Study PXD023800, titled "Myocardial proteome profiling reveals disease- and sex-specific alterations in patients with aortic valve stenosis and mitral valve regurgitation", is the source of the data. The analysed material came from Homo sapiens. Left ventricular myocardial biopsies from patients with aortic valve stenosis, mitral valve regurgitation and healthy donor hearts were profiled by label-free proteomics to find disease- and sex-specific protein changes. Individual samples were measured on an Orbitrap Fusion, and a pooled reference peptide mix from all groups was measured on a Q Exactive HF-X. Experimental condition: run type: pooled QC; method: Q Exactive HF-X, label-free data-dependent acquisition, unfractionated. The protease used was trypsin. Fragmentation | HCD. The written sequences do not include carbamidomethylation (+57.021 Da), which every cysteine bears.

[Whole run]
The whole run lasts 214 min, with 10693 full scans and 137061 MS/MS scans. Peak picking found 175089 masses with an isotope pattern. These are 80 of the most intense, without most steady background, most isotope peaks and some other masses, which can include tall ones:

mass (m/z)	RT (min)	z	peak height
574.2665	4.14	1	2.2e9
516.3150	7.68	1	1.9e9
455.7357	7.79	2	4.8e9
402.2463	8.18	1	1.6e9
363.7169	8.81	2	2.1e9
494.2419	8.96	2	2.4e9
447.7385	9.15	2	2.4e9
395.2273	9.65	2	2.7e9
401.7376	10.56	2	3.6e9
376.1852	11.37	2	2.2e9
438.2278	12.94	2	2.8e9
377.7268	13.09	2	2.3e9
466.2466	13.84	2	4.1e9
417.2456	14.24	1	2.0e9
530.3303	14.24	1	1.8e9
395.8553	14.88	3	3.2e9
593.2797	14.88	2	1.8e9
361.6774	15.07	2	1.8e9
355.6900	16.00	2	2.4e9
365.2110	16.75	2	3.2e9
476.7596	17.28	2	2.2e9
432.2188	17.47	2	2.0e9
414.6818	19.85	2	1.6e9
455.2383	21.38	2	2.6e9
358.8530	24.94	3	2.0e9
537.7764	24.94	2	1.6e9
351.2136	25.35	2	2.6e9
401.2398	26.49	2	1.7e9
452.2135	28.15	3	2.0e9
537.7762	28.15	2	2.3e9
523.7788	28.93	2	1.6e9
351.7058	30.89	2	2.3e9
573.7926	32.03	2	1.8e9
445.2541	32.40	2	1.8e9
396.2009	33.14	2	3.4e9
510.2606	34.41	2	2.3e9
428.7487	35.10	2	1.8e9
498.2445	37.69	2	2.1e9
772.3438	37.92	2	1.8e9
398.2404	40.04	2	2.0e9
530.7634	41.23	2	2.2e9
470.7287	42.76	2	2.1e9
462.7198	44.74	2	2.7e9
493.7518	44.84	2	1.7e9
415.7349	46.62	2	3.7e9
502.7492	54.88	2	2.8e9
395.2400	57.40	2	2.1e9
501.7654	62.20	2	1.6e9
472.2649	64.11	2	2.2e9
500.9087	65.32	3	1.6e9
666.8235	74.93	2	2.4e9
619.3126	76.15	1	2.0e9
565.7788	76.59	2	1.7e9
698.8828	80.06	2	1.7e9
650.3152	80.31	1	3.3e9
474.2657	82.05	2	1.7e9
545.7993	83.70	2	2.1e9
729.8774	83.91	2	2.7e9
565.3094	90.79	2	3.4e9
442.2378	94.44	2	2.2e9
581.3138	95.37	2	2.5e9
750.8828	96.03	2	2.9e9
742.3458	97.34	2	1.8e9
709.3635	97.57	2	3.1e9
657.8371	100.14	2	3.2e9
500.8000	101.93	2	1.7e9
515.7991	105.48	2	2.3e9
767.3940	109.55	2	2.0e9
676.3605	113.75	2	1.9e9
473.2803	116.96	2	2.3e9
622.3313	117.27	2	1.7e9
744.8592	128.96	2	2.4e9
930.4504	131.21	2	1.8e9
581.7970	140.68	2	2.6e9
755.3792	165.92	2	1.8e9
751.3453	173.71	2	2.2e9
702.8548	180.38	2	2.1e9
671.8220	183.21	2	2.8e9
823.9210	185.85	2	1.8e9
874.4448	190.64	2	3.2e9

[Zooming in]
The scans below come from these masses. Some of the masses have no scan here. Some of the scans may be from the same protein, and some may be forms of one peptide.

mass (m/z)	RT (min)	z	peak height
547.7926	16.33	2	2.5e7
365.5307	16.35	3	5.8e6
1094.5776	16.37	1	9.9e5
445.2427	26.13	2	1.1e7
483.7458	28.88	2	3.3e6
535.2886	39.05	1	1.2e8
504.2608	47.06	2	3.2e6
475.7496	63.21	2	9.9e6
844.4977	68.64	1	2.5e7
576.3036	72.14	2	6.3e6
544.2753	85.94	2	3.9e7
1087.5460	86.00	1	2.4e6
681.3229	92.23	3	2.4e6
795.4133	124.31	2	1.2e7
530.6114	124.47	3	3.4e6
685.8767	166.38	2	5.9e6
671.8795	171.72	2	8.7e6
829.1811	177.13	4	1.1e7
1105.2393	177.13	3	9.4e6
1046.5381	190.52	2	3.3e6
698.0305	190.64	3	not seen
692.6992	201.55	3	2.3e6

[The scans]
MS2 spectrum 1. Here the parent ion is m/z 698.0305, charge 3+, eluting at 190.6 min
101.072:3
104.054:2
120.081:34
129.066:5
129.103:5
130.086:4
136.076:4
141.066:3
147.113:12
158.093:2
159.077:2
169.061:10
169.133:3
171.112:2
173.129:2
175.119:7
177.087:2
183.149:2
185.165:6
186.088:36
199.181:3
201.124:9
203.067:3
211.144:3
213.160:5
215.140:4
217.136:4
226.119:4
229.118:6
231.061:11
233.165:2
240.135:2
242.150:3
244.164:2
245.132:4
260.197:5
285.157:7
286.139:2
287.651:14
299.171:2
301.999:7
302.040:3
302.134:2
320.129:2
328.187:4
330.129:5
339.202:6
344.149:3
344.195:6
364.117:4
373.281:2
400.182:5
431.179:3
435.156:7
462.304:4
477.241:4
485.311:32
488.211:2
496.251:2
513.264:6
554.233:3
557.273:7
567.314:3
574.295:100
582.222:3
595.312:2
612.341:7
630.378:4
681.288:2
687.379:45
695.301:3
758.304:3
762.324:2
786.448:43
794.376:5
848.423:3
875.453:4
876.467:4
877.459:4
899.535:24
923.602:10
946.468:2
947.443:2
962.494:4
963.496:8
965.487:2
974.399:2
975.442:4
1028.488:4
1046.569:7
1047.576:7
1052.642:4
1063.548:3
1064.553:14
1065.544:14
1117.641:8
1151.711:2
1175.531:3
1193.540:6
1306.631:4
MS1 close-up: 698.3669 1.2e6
Peak assignments: Imm-Q 101.072 | Imm-M 104.054 | Imm-F 120.081 | a2 158.093 | b2-NH3 169.061 | y1 175.119 | internal IP-CO 183.149 | internal LV-CO 185.165 | b2 186.088 | internal DL-CO 201.124 | internal IP 211.144 | internal LV 213.160 | internal DL 229.118 | b3 285.157 | y5++ 287.651 | internal TM[+15.9949]A 320.129 | internal VDL 328.187 | y6++ 344.195 | internal DTM[+15.9949] 364.117 | b4 400.182 | internal DTM[+15.9949]A 435.156 | y4 477.241 | b5 513.264 | y5-NH3 557.273 | y5 574.295 | b6-NH3 595.312 | b6 612.341 | y6 687.379 | y7 786.448 | y8 899.535 | b9 975.442 | b10-H2O 1028.488 | y10 1117.641 | b11-H2O 1175.531 | b11 1193.540 | b12 1306.631
Sequences that fit:
- GQVDLVDTM[+15.9949]AFLVIPNSTR 0.99

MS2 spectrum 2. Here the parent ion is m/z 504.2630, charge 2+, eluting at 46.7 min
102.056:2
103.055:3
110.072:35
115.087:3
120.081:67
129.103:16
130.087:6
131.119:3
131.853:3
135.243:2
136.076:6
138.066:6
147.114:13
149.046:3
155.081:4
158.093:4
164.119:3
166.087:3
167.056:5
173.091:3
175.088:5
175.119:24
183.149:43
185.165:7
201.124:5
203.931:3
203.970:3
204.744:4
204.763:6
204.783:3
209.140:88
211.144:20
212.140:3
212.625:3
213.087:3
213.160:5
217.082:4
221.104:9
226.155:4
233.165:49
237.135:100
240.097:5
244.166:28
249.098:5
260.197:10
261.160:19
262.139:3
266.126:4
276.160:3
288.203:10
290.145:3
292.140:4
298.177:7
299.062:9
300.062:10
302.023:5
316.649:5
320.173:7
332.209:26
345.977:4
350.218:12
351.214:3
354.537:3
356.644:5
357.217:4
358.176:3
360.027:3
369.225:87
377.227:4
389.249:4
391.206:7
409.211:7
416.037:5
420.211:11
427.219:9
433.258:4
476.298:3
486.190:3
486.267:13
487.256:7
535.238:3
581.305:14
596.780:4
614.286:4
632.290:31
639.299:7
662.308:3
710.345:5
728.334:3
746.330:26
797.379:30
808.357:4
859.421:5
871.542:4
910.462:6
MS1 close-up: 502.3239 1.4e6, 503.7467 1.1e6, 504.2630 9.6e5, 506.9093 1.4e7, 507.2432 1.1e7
Peak assignments: Imm-E 102.056 | y1-NH3 158.093 | y1 175.119 | a2 183.149 | b2 211.144 | b3 298.177 | y3-H2O 351.214 | y3 369.225 | b4-H2O 409.211 | b4 427.219 | y5 581.305 | b6 639.299 | y6 710.345 | y7 797.379 | y8 910.462
Sequences that fit:
- PLSEPDPPR 0.99

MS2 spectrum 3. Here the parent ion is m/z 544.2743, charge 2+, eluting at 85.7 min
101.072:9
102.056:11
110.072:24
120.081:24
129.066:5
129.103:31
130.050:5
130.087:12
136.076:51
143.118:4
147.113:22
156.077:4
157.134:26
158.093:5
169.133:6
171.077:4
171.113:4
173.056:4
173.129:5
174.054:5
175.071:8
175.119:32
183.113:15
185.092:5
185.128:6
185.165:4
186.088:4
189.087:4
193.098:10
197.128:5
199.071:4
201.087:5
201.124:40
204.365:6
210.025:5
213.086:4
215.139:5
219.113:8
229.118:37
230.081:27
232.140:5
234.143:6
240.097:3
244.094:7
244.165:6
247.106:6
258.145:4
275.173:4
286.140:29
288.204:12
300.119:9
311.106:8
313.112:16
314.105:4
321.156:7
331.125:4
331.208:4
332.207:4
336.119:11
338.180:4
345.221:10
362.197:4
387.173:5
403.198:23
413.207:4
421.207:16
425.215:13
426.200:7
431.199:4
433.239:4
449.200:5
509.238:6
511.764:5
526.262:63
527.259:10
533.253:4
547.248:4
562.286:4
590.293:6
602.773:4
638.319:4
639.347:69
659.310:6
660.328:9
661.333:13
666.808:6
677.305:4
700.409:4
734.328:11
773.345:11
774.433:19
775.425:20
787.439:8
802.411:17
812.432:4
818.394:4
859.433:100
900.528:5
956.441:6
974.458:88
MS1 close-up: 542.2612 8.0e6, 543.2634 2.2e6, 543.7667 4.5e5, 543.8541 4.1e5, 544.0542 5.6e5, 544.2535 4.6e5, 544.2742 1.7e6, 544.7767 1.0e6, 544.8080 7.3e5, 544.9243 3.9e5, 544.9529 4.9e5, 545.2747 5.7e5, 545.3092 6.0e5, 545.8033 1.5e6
Peak assignments: Imm-Y 136.076 | y1-NH3 158.093 | internal TS-H2O 171.077 | internal DG 173.056 | y1 175.119 | internal TS 189.087 | internal IT-H2O 197.128 | a2 201.124 | internal IT 215.139 | b2 229.118 | a3 258.145 | b3 286.140 | y2-NH3 321.156 | internal DGY 336.119 | y2 338.180 | a4 421.207 | y3 425.215 | b4 449.200 | y4-NH3 509.238 | y4 526.262 | b5 562.286 | y5 639.347 | y6 802.411 | y7 859.433 | y8-H2O 956.441 | y8 974.458
Sequences that fit:
- IDGYITSYR 0.99

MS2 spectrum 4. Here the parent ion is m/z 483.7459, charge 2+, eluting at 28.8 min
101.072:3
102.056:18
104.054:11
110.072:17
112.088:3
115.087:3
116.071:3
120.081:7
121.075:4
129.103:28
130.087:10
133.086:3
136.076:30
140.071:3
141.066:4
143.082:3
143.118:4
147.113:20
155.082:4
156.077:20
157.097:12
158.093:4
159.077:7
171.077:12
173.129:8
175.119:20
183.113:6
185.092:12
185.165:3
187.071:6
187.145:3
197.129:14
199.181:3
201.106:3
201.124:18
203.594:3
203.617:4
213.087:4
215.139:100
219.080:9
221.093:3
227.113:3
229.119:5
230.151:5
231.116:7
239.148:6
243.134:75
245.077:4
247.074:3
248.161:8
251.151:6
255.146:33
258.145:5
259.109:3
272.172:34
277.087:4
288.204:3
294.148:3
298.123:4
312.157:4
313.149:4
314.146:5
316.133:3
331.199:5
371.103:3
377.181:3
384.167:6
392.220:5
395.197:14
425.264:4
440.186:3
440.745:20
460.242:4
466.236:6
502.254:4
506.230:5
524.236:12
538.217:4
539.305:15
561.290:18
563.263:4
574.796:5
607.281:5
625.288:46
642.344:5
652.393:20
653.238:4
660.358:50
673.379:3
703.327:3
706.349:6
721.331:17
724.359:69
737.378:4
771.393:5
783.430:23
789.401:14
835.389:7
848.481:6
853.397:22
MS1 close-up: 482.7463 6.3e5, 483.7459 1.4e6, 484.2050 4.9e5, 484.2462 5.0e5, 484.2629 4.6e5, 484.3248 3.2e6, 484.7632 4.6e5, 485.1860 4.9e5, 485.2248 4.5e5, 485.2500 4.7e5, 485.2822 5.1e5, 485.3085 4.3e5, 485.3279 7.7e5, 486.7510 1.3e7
Peak assignments: Imm-E 102.056 | Imm-M 104.054 | y1-H2O 129.103 | y1-NH3 130.087 | y1 147.113 | a2 215.139 | y2-H2O 230.151 | b2 243.134 | y2 248.161 | y5++ 313.149 | y3-CH4SO 331.199 | y3 395.197 | y4-CH4SO 460.242 | y4-H2O 506.230 | y4 524.236 | y5-CH4SO 561.290 | y5-H2O 607.281 | y5 625.288 | y6-CH4SO 660.358 | y6-H2O 706.349 | y6 724.359 | y7-CH4SO 789.401 | y7-H2O 835.389 | y7 853.397
Sequences that fit:
- LEVTEM[+15.9949]TK 0.99

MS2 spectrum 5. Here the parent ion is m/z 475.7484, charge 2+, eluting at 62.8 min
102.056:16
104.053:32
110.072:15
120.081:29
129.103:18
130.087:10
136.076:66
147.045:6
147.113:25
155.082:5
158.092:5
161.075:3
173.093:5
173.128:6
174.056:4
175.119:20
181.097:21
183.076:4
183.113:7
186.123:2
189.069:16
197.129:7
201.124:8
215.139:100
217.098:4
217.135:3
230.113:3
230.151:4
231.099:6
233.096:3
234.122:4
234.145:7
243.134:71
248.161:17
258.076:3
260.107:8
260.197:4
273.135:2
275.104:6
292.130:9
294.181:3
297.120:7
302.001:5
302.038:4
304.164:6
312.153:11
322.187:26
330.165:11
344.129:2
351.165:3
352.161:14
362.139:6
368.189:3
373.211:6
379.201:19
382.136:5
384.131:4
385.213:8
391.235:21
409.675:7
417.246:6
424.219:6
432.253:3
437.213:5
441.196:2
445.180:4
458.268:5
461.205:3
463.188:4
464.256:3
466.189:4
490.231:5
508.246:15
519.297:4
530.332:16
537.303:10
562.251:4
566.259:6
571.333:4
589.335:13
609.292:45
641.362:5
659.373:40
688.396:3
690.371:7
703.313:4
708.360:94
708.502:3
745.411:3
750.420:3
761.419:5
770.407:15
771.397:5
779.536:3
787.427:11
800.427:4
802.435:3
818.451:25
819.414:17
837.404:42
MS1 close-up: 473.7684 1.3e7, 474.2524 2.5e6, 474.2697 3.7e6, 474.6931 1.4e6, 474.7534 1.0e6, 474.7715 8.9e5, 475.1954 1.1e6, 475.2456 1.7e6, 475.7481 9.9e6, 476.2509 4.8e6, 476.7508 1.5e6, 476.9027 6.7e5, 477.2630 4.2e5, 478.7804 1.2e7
Against scan 4, the neutral mass is about 16.00 Da lighter. Shared peaks include that scan's b2, y1 and y2. Shifted by that mass: scan 4's y3 to 379.201, y4 to 508.246, y5 to 609.292, y6 to 708.360, y7 to 837.404.
Peak assignments: Imm-E 102.056 | Imm-M 104.053 | y1-H2O 129.103 | y1-NH3 130.087 | y1 147.113 | a2 215.139 | y2-H2O 230.151 | b2 243.134 | y2 248.161 | internal EVT 330.165 | internal TEM-H2O 344.129 | internal TEM 362.139 | y3 379.201 | internal VTEM 461.205 | internal TEMT 463.188 | y4-H2O 490.231 | y4 508.246 | y5 609.292 | y6 708.360 | y7 837.404
Sequences that fit:
- LEVTEMTK 0.99

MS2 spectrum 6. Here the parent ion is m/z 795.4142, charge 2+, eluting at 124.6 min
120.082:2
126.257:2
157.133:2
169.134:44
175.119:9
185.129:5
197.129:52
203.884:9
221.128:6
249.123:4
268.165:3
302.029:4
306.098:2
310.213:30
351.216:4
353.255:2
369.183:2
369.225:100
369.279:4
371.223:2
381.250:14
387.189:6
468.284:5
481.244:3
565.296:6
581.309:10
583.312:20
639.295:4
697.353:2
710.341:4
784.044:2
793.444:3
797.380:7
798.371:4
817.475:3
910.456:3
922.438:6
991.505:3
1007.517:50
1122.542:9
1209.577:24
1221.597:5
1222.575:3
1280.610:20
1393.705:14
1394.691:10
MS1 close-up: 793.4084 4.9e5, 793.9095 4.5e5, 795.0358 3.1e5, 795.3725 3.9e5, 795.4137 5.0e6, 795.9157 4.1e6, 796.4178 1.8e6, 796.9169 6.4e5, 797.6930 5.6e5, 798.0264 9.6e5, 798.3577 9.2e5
Compared with scan 2, the neutral mass is about 582.30 Da heavier. Shared peaks include that scan's y1, y3, y5, y6, y7 and y8. Moved by the same mass: scan 2's b2 to 793.444 (b8 here), b6 to 1221.597 (b12 here).
Peak assignments: internal LA-CO 157.133 | a2 169.134 | y1 175.119 | internal LA 185.129 | b2 197.129 | b3 310.213 | y3-H2O 351.216 | a4 353.255 | y3 369.225 | b4 381.250 | internal LASD 387.189 | b5 468.284 | b6-H2O 565.296 | y5 581.309 | b6 583.312 | internal PLSEPD 639.295 | y13++ 697.353 | y6 710.341 | b8 793.444 | y7 797.380 | y8 910.456 | b10-H2O 991.505 | y9 1007.517 | y10 1122.542 | y11 1209.577 | b12 1221.597 | y12 1280.610 | y13 1393.705
Sequences that fit:
- PVLASDPLSEPDPPR 0.99

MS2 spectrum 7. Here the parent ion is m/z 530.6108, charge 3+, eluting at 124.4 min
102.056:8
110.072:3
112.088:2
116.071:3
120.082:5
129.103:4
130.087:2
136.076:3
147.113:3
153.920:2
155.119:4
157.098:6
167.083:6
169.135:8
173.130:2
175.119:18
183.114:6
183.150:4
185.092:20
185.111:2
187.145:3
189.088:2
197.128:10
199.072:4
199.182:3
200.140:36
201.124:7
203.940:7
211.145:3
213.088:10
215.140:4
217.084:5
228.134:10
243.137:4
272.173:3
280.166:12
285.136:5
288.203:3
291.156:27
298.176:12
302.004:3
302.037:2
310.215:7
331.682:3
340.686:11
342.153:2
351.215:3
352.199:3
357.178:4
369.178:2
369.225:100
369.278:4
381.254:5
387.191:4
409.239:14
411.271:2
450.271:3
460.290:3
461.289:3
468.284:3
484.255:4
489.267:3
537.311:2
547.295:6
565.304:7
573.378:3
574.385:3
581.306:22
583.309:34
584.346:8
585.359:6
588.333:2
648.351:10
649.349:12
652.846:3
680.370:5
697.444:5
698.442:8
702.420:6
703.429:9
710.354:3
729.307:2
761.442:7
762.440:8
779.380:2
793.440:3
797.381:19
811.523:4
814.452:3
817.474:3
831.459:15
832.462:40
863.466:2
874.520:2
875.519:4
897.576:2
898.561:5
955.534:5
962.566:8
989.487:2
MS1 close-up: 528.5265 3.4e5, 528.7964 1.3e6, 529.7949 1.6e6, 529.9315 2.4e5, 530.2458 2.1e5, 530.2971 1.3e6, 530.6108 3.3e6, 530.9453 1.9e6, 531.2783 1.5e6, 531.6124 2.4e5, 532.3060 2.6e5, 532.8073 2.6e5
The same neutral mass as scan 6, in a different charge state and at about the same time. Recurring here: scan 6's b5, b6, b8, y1, y3, y5, y6 and y7.
Peak assignments: Imm-E 102.056 | Imm-R-NH3 112.088 | a2 169.135 | y1 175.119 | b2 197.128 | y2 272.173 | internal PLS-H2O 280.166 | y5++ 291.156 | internal PLS 298.176 | b3 310.215 | y3-H2O 351.215 | y3-NH3 352.199 | y3 369.225 | b4 381.254 | internal LASD 387.191 | b5-H2O 450.271 | b5 468.284 | y4 484.255 | b6-H2O 565.304 | y5 581.306 | b6 583.309 | b7 680.370 | y6 710.354 | y7-H2O 779.380 | b8 793.440 | y7 797.381 | y9-H2O 989.487
Sequences that fit:
- PVLASDPLSEPDPPR 0.99

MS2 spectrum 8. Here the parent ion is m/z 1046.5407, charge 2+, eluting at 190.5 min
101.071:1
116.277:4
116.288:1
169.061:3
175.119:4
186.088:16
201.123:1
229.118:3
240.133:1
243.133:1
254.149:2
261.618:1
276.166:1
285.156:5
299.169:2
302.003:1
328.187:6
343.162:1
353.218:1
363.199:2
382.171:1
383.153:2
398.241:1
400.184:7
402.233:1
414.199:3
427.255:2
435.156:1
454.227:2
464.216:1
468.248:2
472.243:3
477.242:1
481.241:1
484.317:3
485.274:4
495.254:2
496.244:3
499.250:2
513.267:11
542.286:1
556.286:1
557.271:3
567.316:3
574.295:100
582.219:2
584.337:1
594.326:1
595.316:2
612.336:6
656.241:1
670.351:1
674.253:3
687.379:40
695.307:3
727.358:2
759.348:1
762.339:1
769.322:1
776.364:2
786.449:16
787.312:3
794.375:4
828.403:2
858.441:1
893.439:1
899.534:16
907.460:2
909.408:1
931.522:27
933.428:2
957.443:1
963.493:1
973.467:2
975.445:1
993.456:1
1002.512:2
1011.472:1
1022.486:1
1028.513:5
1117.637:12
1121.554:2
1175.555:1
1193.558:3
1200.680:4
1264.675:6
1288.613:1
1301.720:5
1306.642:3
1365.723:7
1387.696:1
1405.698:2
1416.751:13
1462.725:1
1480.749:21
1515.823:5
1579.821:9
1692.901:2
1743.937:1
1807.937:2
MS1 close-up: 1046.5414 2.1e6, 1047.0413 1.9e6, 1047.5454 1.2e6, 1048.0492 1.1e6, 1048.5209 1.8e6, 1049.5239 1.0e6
The same neutral mass as scan 1, at another charge and at about the same time. The peaks in common include that scan's b12, y1, y4, y5, y6, y7, y8 and y10.
Peak assignments: Imm-Q 101.071 | b2-NH3 169.061 | y1 175.119 | b2 186.088 | internal DL-CO 201.123 | internal DL 229.118 | y2 276.166 | b3 285.156 | internal VDL 328.187 | internal QVD 343.162 | y3 363.199 | b4-H2O 382.171 | b4-NH3 383.153 | b4 400.184 | internal VDLV 427.255 | internal DTM[+15.9949]A 435.156 | y4 477.242 | a5 485.274 | b5-H2O 495.254 | b5-NH3 496.244 | b5 513.267 | y5-H2O 556.286 | y5-NH3 557.271 | y5 574.295 | b6-H2O 594.326 | b6 612.336 | y6-NH3 670.351 | y6 687.379 | b7 727.358 | y7 786.449 | y8 899.534 | b9-H2O 957.443 | b9 975.445 | y10 1117.637 | b11 1193.558 | y11-CH4SO 1200.680 | y11 1264.675 | y12-CH4SO 1301.720 | b12 1306.642 | y12 1365.723 | b13-H2O 1387.696 | b13 1405.698 | y13-CH4SO 1416.751 | y13-H2O 1462.725 | y13 1480.749 | y14-CH4SO 1515.823 | y14 1579.821 | y15 1692.901 | y16-CH4SO 1743.937 | y16 1807.937
Sequences that fit:
- GQVDLVDTM[+15.9949]AFLVIPNSTR 0.99

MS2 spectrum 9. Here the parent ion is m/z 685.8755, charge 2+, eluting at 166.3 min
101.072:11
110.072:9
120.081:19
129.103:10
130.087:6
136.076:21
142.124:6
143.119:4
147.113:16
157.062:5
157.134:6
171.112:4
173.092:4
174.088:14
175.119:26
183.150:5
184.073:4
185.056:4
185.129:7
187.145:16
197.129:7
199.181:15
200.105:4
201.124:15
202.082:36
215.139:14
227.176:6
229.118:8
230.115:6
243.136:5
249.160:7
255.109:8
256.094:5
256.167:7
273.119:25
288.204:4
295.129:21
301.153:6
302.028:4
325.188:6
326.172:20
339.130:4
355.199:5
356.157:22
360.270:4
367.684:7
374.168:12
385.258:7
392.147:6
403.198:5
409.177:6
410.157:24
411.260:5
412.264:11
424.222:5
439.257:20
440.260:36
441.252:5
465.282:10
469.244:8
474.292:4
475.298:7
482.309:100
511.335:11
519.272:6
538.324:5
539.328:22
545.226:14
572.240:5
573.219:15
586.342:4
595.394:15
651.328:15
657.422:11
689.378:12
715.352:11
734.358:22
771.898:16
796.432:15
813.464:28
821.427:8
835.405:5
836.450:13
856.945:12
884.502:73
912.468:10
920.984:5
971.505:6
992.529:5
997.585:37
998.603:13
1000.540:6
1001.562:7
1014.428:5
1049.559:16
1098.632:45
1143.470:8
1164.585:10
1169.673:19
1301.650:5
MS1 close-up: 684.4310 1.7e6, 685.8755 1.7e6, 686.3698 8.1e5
Peak assignments: internal LA-CO 157.134 | internal AT 173.092 | a2 174.088 | y1 175.119 | b2-H2O 184.073 | b2-NH3 185.056 | internal LA 185.129 | internal TL-CO 187.145 | internal TL-H2O 197.129 | b2 202.082 | internal TL 215.139 | b3-H2O 255.109 | b3-NH3 256.094 | b3 273.119 | y2 288.204 | b4-H2O 356.157 | b4 374.168 | y3 385.258 | internal LAW[+31.9898] 403.198 | y4-NH3 465.282 | b5-H2O 469.244 | y4 482.309 | y5 595.394 | y6-NH3 796.432 | y6 813.464 | y7 884.502 | y8 997.585 | y9 1098.632 | y10 1169.673
Sequences that fit:
- NSATLAW[+31.9898]LPPLR 0.90

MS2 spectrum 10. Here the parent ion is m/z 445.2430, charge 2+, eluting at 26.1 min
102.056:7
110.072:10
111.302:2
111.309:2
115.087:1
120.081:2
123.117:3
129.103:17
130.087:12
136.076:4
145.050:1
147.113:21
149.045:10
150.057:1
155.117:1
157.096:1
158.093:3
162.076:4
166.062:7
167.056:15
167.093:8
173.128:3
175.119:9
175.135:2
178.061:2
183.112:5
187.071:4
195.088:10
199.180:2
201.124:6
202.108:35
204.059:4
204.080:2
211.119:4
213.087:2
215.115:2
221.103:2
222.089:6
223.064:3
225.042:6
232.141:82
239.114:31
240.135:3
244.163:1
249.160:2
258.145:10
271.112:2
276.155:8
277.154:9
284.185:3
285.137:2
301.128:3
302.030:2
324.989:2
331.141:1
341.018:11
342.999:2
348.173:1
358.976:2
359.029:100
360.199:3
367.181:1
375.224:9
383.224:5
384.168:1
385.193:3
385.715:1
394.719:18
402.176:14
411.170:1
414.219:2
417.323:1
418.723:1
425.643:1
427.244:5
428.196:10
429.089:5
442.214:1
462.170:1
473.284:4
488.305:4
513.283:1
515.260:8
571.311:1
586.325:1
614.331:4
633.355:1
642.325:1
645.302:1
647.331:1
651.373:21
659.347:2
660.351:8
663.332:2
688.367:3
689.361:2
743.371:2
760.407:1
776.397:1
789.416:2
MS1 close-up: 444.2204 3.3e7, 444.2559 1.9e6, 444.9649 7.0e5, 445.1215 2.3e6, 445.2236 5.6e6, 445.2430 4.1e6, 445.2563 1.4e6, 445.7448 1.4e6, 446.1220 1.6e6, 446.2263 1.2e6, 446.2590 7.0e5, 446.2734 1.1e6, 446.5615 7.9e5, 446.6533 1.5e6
Peak assignments: Imm-E 102.056 | Imm-H 110.072 | y1-H2O 129.103 | y1-NH3 130.087 | Imm-Y 136.076 | y1 147.113 | a2 211.119 | b2-H2O 221.103 | b2 239.114 | y2-H2O 258.145 | y2 276.155 | y3 375.224 | b3-H2O 384.168 | y6-H2O++ 385.715 | y6++ 394.719 | b3 402.176 | y4 488.305 | internal HYIV 513.283 | b4 515.260 | b5 614.331 | y5-H2O 633.355 | y5 651.373 | b6 743.371
Sequences that fit:
- THYIVEK 0.99

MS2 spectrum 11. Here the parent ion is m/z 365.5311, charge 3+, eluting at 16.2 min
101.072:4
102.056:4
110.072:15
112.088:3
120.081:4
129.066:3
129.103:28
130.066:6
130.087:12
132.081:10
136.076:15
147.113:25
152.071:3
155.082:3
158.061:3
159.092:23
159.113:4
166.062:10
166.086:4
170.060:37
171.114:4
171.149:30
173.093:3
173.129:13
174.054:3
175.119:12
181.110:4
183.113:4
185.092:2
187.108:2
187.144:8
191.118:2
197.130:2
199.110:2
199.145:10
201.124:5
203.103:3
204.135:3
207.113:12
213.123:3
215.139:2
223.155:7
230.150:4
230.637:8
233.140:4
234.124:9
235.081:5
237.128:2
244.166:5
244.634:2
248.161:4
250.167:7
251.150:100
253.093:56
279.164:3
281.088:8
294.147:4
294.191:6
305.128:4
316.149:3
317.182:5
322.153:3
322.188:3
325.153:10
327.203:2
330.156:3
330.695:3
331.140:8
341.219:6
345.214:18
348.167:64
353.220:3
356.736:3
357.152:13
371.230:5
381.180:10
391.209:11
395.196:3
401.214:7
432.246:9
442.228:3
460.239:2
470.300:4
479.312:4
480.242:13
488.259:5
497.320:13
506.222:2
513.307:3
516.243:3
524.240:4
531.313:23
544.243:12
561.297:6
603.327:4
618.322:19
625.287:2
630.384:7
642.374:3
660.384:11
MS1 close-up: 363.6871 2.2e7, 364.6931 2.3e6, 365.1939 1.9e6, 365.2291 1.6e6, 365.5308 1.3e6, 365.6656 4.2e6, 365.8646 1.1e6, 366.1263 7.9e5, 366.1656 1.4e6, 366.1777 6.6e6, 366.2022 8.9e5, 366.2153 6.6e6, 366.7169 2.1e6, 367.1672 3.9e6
Compared with scan 4, the neutral mass is about 128.09 Da heavier. The peaks in common include scan 4's y1, y2, y3, y4 and y5. Moved by the same mass: that scan's b2 to 371.230 (b3 here).
Peak assignments: Imm-E 102.056 | y1-H2O 129.103 | y1-NH3 130.087 | y1 147.113 | y2-H2O 230.150 | y2 248.161 | b3-H2O 353.220 | b3 371.230 | y3 395.196 | y4-CH4SO 460.239 | b4 470.300 | y4 524.240 | y5 625.287
Sequences that fit:
- KLEVTEM[+15.9949]TK 0.90

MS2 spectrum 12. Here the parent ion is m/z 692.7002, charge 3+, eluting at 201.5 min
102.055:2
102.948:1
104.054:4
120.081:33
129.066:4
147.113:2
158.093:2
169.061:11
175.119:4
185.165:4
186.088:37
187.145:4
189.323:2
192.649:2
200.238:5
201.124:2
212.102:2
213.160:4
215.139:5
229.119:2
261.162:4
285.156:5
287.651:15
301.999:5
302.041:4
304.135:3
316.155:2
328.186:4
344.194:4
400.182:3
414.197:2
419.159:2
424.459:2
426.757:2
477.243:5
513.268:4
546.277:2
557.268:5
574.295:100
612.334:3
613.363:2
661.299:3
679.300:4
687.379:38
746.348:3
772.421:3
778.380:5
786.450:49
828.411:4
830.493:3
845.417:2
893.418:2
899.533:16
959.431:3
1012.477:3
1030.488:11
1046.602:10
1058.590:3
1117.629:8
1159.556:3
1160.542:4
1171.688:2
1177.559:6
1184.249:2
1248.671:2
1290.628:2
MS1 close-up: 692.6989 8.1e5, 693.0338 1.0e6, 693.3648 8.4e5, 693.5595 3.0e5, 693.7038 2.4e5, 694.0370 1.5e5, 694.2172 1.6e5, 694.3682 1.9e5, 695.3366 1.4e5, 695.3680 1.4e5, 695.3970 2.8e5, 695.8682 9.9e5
Relative to scan 8, this peptide measures about 15.99 Da lighter. Shared peaks include that scan's b6, y1, y4, y5, y6, y7, y8 and y10. Moved by the same mass: that scan's b11 to 1177.559, b12 to 1290.628, y11 to 1248.671.
Peak assignments: Imm-M 104.054 | Imm-F 120.081 | a2 158.093 | b2-NH3 169.061 | y1 175.119 | internal LV-CO 185.165 | b2 186.088 | internal DL-CO 201.124 | internal PN 212.102 | internal LV 213.160 | internal DL 229.119 | internal FL 261.162 | b3 285.156 | y5++ 287.651 | internal TMA 304.135 | internal VDL 328.186 | y6++ 344.194 | b4 400.182 | internal DTMA 419.159 | y4 477.243 | b5 513.268 | y5-NH3 557.268 | y5 574.295 | b6 612.334 | y6 687.379 | y7 786.450 | b8 828.411 | y8 899.533 | b10-H2O 1012.477 | b10 1030.488 | y9 1046.602 | y10 1117.629 | b11-H2O 1159.556 | b11-NH3 1160.542 | b11 1177.559 | y11 1248.671 | b12 1290.628
Sequences that fit:
- GQVDLVDTMAFLVIPNSTR 0.99

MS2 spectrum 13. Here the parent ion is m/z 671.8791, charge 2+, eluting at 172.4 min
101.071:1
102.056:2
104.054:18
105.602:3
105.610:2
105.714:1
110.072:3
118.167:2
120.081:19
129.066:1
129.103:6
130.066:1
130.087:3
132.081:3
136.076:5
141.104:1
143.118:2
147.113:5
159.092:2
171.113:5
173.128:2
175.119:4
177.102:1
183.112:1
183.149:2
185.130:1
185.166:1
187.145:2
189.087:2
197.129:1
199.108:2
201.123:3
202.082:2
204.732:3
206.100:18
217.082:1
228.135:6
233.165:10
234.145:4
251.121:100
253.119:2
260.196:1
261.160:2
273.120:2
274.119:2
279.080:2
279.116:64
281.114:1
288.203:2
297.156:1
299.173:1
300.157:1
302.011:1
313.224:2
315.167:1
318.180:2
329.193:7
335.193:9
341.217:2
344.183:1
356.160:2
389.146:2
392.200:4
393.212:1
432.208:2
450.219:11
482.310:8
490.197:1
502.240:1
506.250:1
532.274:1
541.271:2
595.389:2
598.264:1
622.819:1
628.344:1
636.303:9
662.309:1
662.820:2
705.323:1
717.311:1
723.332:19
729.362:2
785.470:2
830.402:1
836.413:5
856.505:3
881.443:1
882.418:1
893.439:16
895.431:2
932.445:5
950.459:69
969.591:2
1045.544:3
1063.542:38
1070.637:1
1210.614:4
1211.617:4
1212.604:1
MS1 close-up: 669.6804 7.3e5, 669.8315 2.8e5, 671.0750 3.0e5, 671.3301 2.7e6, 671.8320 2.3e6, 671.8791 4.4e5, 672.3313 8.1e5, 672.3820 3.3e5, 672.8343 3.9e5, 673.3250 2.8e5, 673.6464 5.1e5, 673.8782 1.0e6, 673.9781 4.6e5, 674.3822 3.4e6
Peak assignments: Imm-W 159.092 | y1 175.119 | b2 202.082 | b3 273.120 | y2 288.203 | b4-H2O 356.160 | y4 482.310 | y5 595.389 | y6 785.470 | y7 856.505 | y8 969.591 | y9 1070.637
Sequences that fit:
- NSATLAW[+3.9949]LPPLR 0.40

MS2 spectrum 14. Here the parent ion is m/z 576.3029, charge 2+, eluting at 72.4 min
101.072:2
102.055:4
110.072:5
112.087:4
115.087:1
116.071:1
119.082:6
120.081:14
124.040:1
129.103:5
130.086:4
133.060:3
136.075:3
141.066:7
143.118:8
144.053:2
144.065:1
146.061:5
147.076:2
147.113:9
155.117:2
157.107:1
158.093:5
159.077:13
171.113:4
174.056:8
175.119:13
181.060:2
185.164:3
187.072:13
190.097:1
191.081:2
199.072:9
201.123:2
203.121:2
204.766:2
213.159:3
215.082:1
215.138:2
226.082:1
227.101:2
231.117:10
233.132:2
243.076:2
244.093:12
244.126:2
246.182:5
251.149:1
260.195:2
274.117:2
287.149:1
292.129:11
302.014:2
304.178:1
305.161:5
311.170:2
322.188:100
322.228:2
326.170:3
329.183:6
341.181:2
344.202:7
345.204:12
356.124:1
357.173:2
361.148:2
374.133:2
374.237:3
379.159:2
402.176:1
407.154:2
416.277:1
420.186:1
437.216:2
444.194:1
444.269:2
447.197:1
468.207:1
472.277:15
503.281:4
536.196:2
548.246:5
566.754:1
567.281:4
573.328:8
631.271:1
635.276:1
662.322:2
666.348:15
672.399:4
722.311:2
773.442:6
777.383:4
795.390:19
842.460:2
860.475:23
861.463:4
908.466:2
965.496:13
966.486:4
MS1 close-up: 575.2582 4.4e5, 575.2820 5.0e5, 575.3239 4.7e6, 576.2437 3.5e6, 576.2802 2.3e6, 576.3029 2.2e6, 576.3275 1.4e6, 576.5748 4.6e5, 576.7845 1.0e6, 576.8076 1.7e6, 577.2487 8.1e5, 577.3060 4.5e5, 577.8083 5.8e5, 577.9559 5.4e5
Peak assignments: Imm-E 102.055 | y1-H2O 129.103 | y1-NH3 130.086 | y1 147.113 | y2 246.182 | b2-H2O 274.117 | b2 292.129 | b3-H2O 361.148 | b3 379.159 | y4 472.277 | y5 573.328 | b6-H2O 662.322 | y6 672.399 | y7 773.442 | b7 777.383 | y8-H2O 842.460 | y8 860.475
Sequences that fit:
- TW[+3.9949]STVTPEVK 0.90

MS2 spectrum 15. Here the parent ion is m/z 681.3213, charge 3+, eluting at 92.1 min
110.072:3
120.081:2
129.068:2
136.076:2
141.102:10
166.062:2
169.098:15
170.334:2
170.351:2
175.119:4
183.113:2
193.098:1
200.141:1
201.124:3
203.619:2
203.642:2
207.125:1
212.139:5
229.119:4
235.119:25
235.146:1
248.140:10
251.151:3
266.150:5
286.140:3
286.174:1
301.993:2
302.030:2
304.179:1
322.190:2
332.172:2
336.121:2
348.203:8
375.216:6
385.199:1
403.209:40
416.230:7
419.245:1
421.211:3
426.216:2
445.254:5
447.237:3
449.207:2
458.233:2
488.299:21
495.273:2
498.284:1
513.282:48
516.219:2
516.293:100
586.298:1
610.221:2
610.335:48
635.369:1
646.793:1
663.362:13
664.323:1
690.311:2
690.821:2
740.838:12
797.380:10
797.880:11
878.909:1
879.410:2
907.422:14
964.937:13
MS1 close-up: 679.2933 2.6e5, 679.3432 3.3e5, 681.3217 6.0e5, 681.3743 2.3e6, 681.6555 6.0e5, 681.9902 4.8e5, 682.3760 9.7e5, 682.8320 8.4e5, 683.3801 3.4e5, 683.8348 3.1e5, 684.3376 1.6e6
Compared with scan 3, the neutral mass is about 954.41 Da heavier. Recurring here: scan 3's b2, b3, b4 and y1.
Peak assignments: Imm-Y 136.076 | y1 175.119 | a2 201.124 | b2 229.119 | b3 286.140 | a4 421.211 | b4 449.207 | y4 458.233 | y5 586.298 | y10++ 646.793 | b11++ 664.323 | y11++ 690.311 | y12++ 740.838 | y13++ 797.380 | y13++ iso1 797.880 | y14++ 878.909 | y14++ iso1 879.410 | y15++ 907.422 | y16++ 964.937
Sequences that fit:
- IDGYITSYREEEQPADR 0.90

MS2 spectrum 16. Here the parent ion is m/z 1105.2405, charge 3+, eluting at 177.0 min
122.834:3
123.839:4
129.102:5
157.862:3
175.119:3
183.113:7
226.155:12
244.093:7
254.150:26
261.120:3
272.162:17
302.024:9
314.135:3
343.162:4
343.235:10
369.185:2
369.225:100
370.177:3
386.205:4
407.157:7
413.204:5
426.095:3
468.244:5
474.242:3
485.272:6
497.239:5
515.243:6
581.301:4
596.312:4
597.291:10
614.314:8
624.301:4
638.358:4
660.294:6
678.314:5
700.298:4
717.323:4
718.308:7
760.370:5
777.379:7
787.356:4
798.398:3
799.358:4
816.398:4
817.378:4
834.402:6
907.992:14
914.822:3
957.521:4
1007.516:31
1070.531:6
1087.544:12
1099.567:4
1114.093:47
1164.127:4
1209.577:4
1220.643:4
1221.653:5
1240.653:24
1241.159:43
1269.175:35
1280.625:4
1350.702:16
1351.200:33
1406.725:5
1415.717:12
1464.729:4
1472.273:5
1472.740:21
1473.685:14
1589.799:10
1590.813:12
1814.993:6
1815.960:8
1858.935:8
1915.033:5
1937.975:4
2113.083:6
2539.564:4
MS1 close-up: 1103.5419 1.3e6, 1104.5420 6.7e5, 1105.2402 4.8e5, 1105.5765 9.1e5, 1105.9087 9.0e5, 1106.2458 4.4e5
Against scan 6, the neutral mass is about 1723.89 Da heavier. The peaks in common include scan 6's y1, y3, y5, y9, y11 and y12.
Peak assignments: y1 175.119 | b2-H2O 183.113 | internal PK 226.155 | internal NE 244.093 | b3-H2O 254.150 | b3 272.162 | internal PTD 314.135 | internal VNE 343.162 | y3 369.225 | internal TAVN 386.205 | internal NEY 407.157 | internal VPTD 413.204 | b5-NH3 468.244 | b5 485.272 | y5 581.301 | b6-H2O 596.312 | b6-NH3 597.291 | b6 614.314 | b7 777.379 | b8-H2O 816.398 | b8-NH3 817.378 | b8 834.402 | y17++ 907.992 | y18++ 957.521 | y9 1007.516 | b11-NH3 1070.531 | b11 1087.544 | parent-NH3+++ 1099.567 | y21++ 1114.093 | y11 1209.577 | y24++ 1240.653 | y24++ iso1 1241.159 | y25++ 1269.175 | y12 1280.625 | y26++ 1350.702 | y26++ iso1 1351.200 | b28-H2O++ 1406.725 | b28++ 1415.717 | b29-NH3++ 1464.729 | y15 1589.799 | y15 iso1 1590.813 | y17 1814.993 | y20-NH3 2113.083
Sequences that fit:
- VTAVNEYGPGVPTDVPKPVLASDPLSEPDPPR 0.99

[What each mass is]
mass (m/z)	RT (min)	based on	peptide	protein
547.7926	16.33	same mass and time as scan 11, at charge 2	KLEVTEM[+15.9949]TK	TTN
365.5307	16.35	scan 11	KLEVTEM[+15.9949]TK	TTN
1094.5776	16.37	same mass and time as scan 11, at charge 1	KLEVTEM[+15.9949]TK	TTN
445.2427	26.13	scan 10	THYIVEK	TTN
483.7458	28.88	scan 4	LEVTEM[+15.9949]TK	TTN
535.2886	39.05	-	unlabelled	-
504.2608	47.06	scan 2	PLSEPDPPR	TTN
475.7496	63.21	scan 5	LEVTEMTK	TTN
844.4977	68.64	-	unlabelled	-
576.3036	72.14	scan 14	TW[+3.9949]STVTPEVK	TTN
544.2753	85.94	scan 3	IDGYITSYR	TTN
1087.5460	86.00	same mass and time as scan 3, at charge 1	IDGYITSYR	TTN
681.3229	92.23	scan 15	IDGYITSYREEEQPADR	TTN
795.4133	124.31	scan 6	PVLASDPLSEPDPPR	TTN
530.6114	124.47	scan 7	PVLASDPLSEPDPPR	TTN
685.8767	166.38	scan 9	NSATLAW[+31.9898]LPPLR	TTN
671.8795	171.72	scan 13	NSATLAW[+3.9949]LPPLR (only a guess)	TTN, if the peptide is right
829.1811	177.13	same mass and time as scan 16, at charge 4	VTAVNEYGPGVPTDVPKPVLASDPLSEPDPPR	TTN
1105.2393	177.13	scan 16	VTAVNEYGPGVPTDVPKPVLASDPLSEPDPPR	TTN
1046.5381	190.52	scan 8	GQVDLVDTM[+15.9949]AFLVIPNSTR	TTN
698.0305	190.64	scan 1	GQVDLVDTM[+15.9949]AFLVIPNSTR	TTN
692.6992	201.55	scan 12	GQVDLVDTMAFLVIPNSTR	TTN

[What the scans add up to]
- Scans 1, 2, 3, 4, 5, 6, 7, 8, 9, 10, 11, 12, 14, 15 and 16: 11 peptides of Titin (TTN, Q8WZ42). These scans cover residues 19579-19597, 19658-19664, 19671-19680, 19699-19751 and 19757-19773 of its 34350 residues. Scan 13 may belong here too.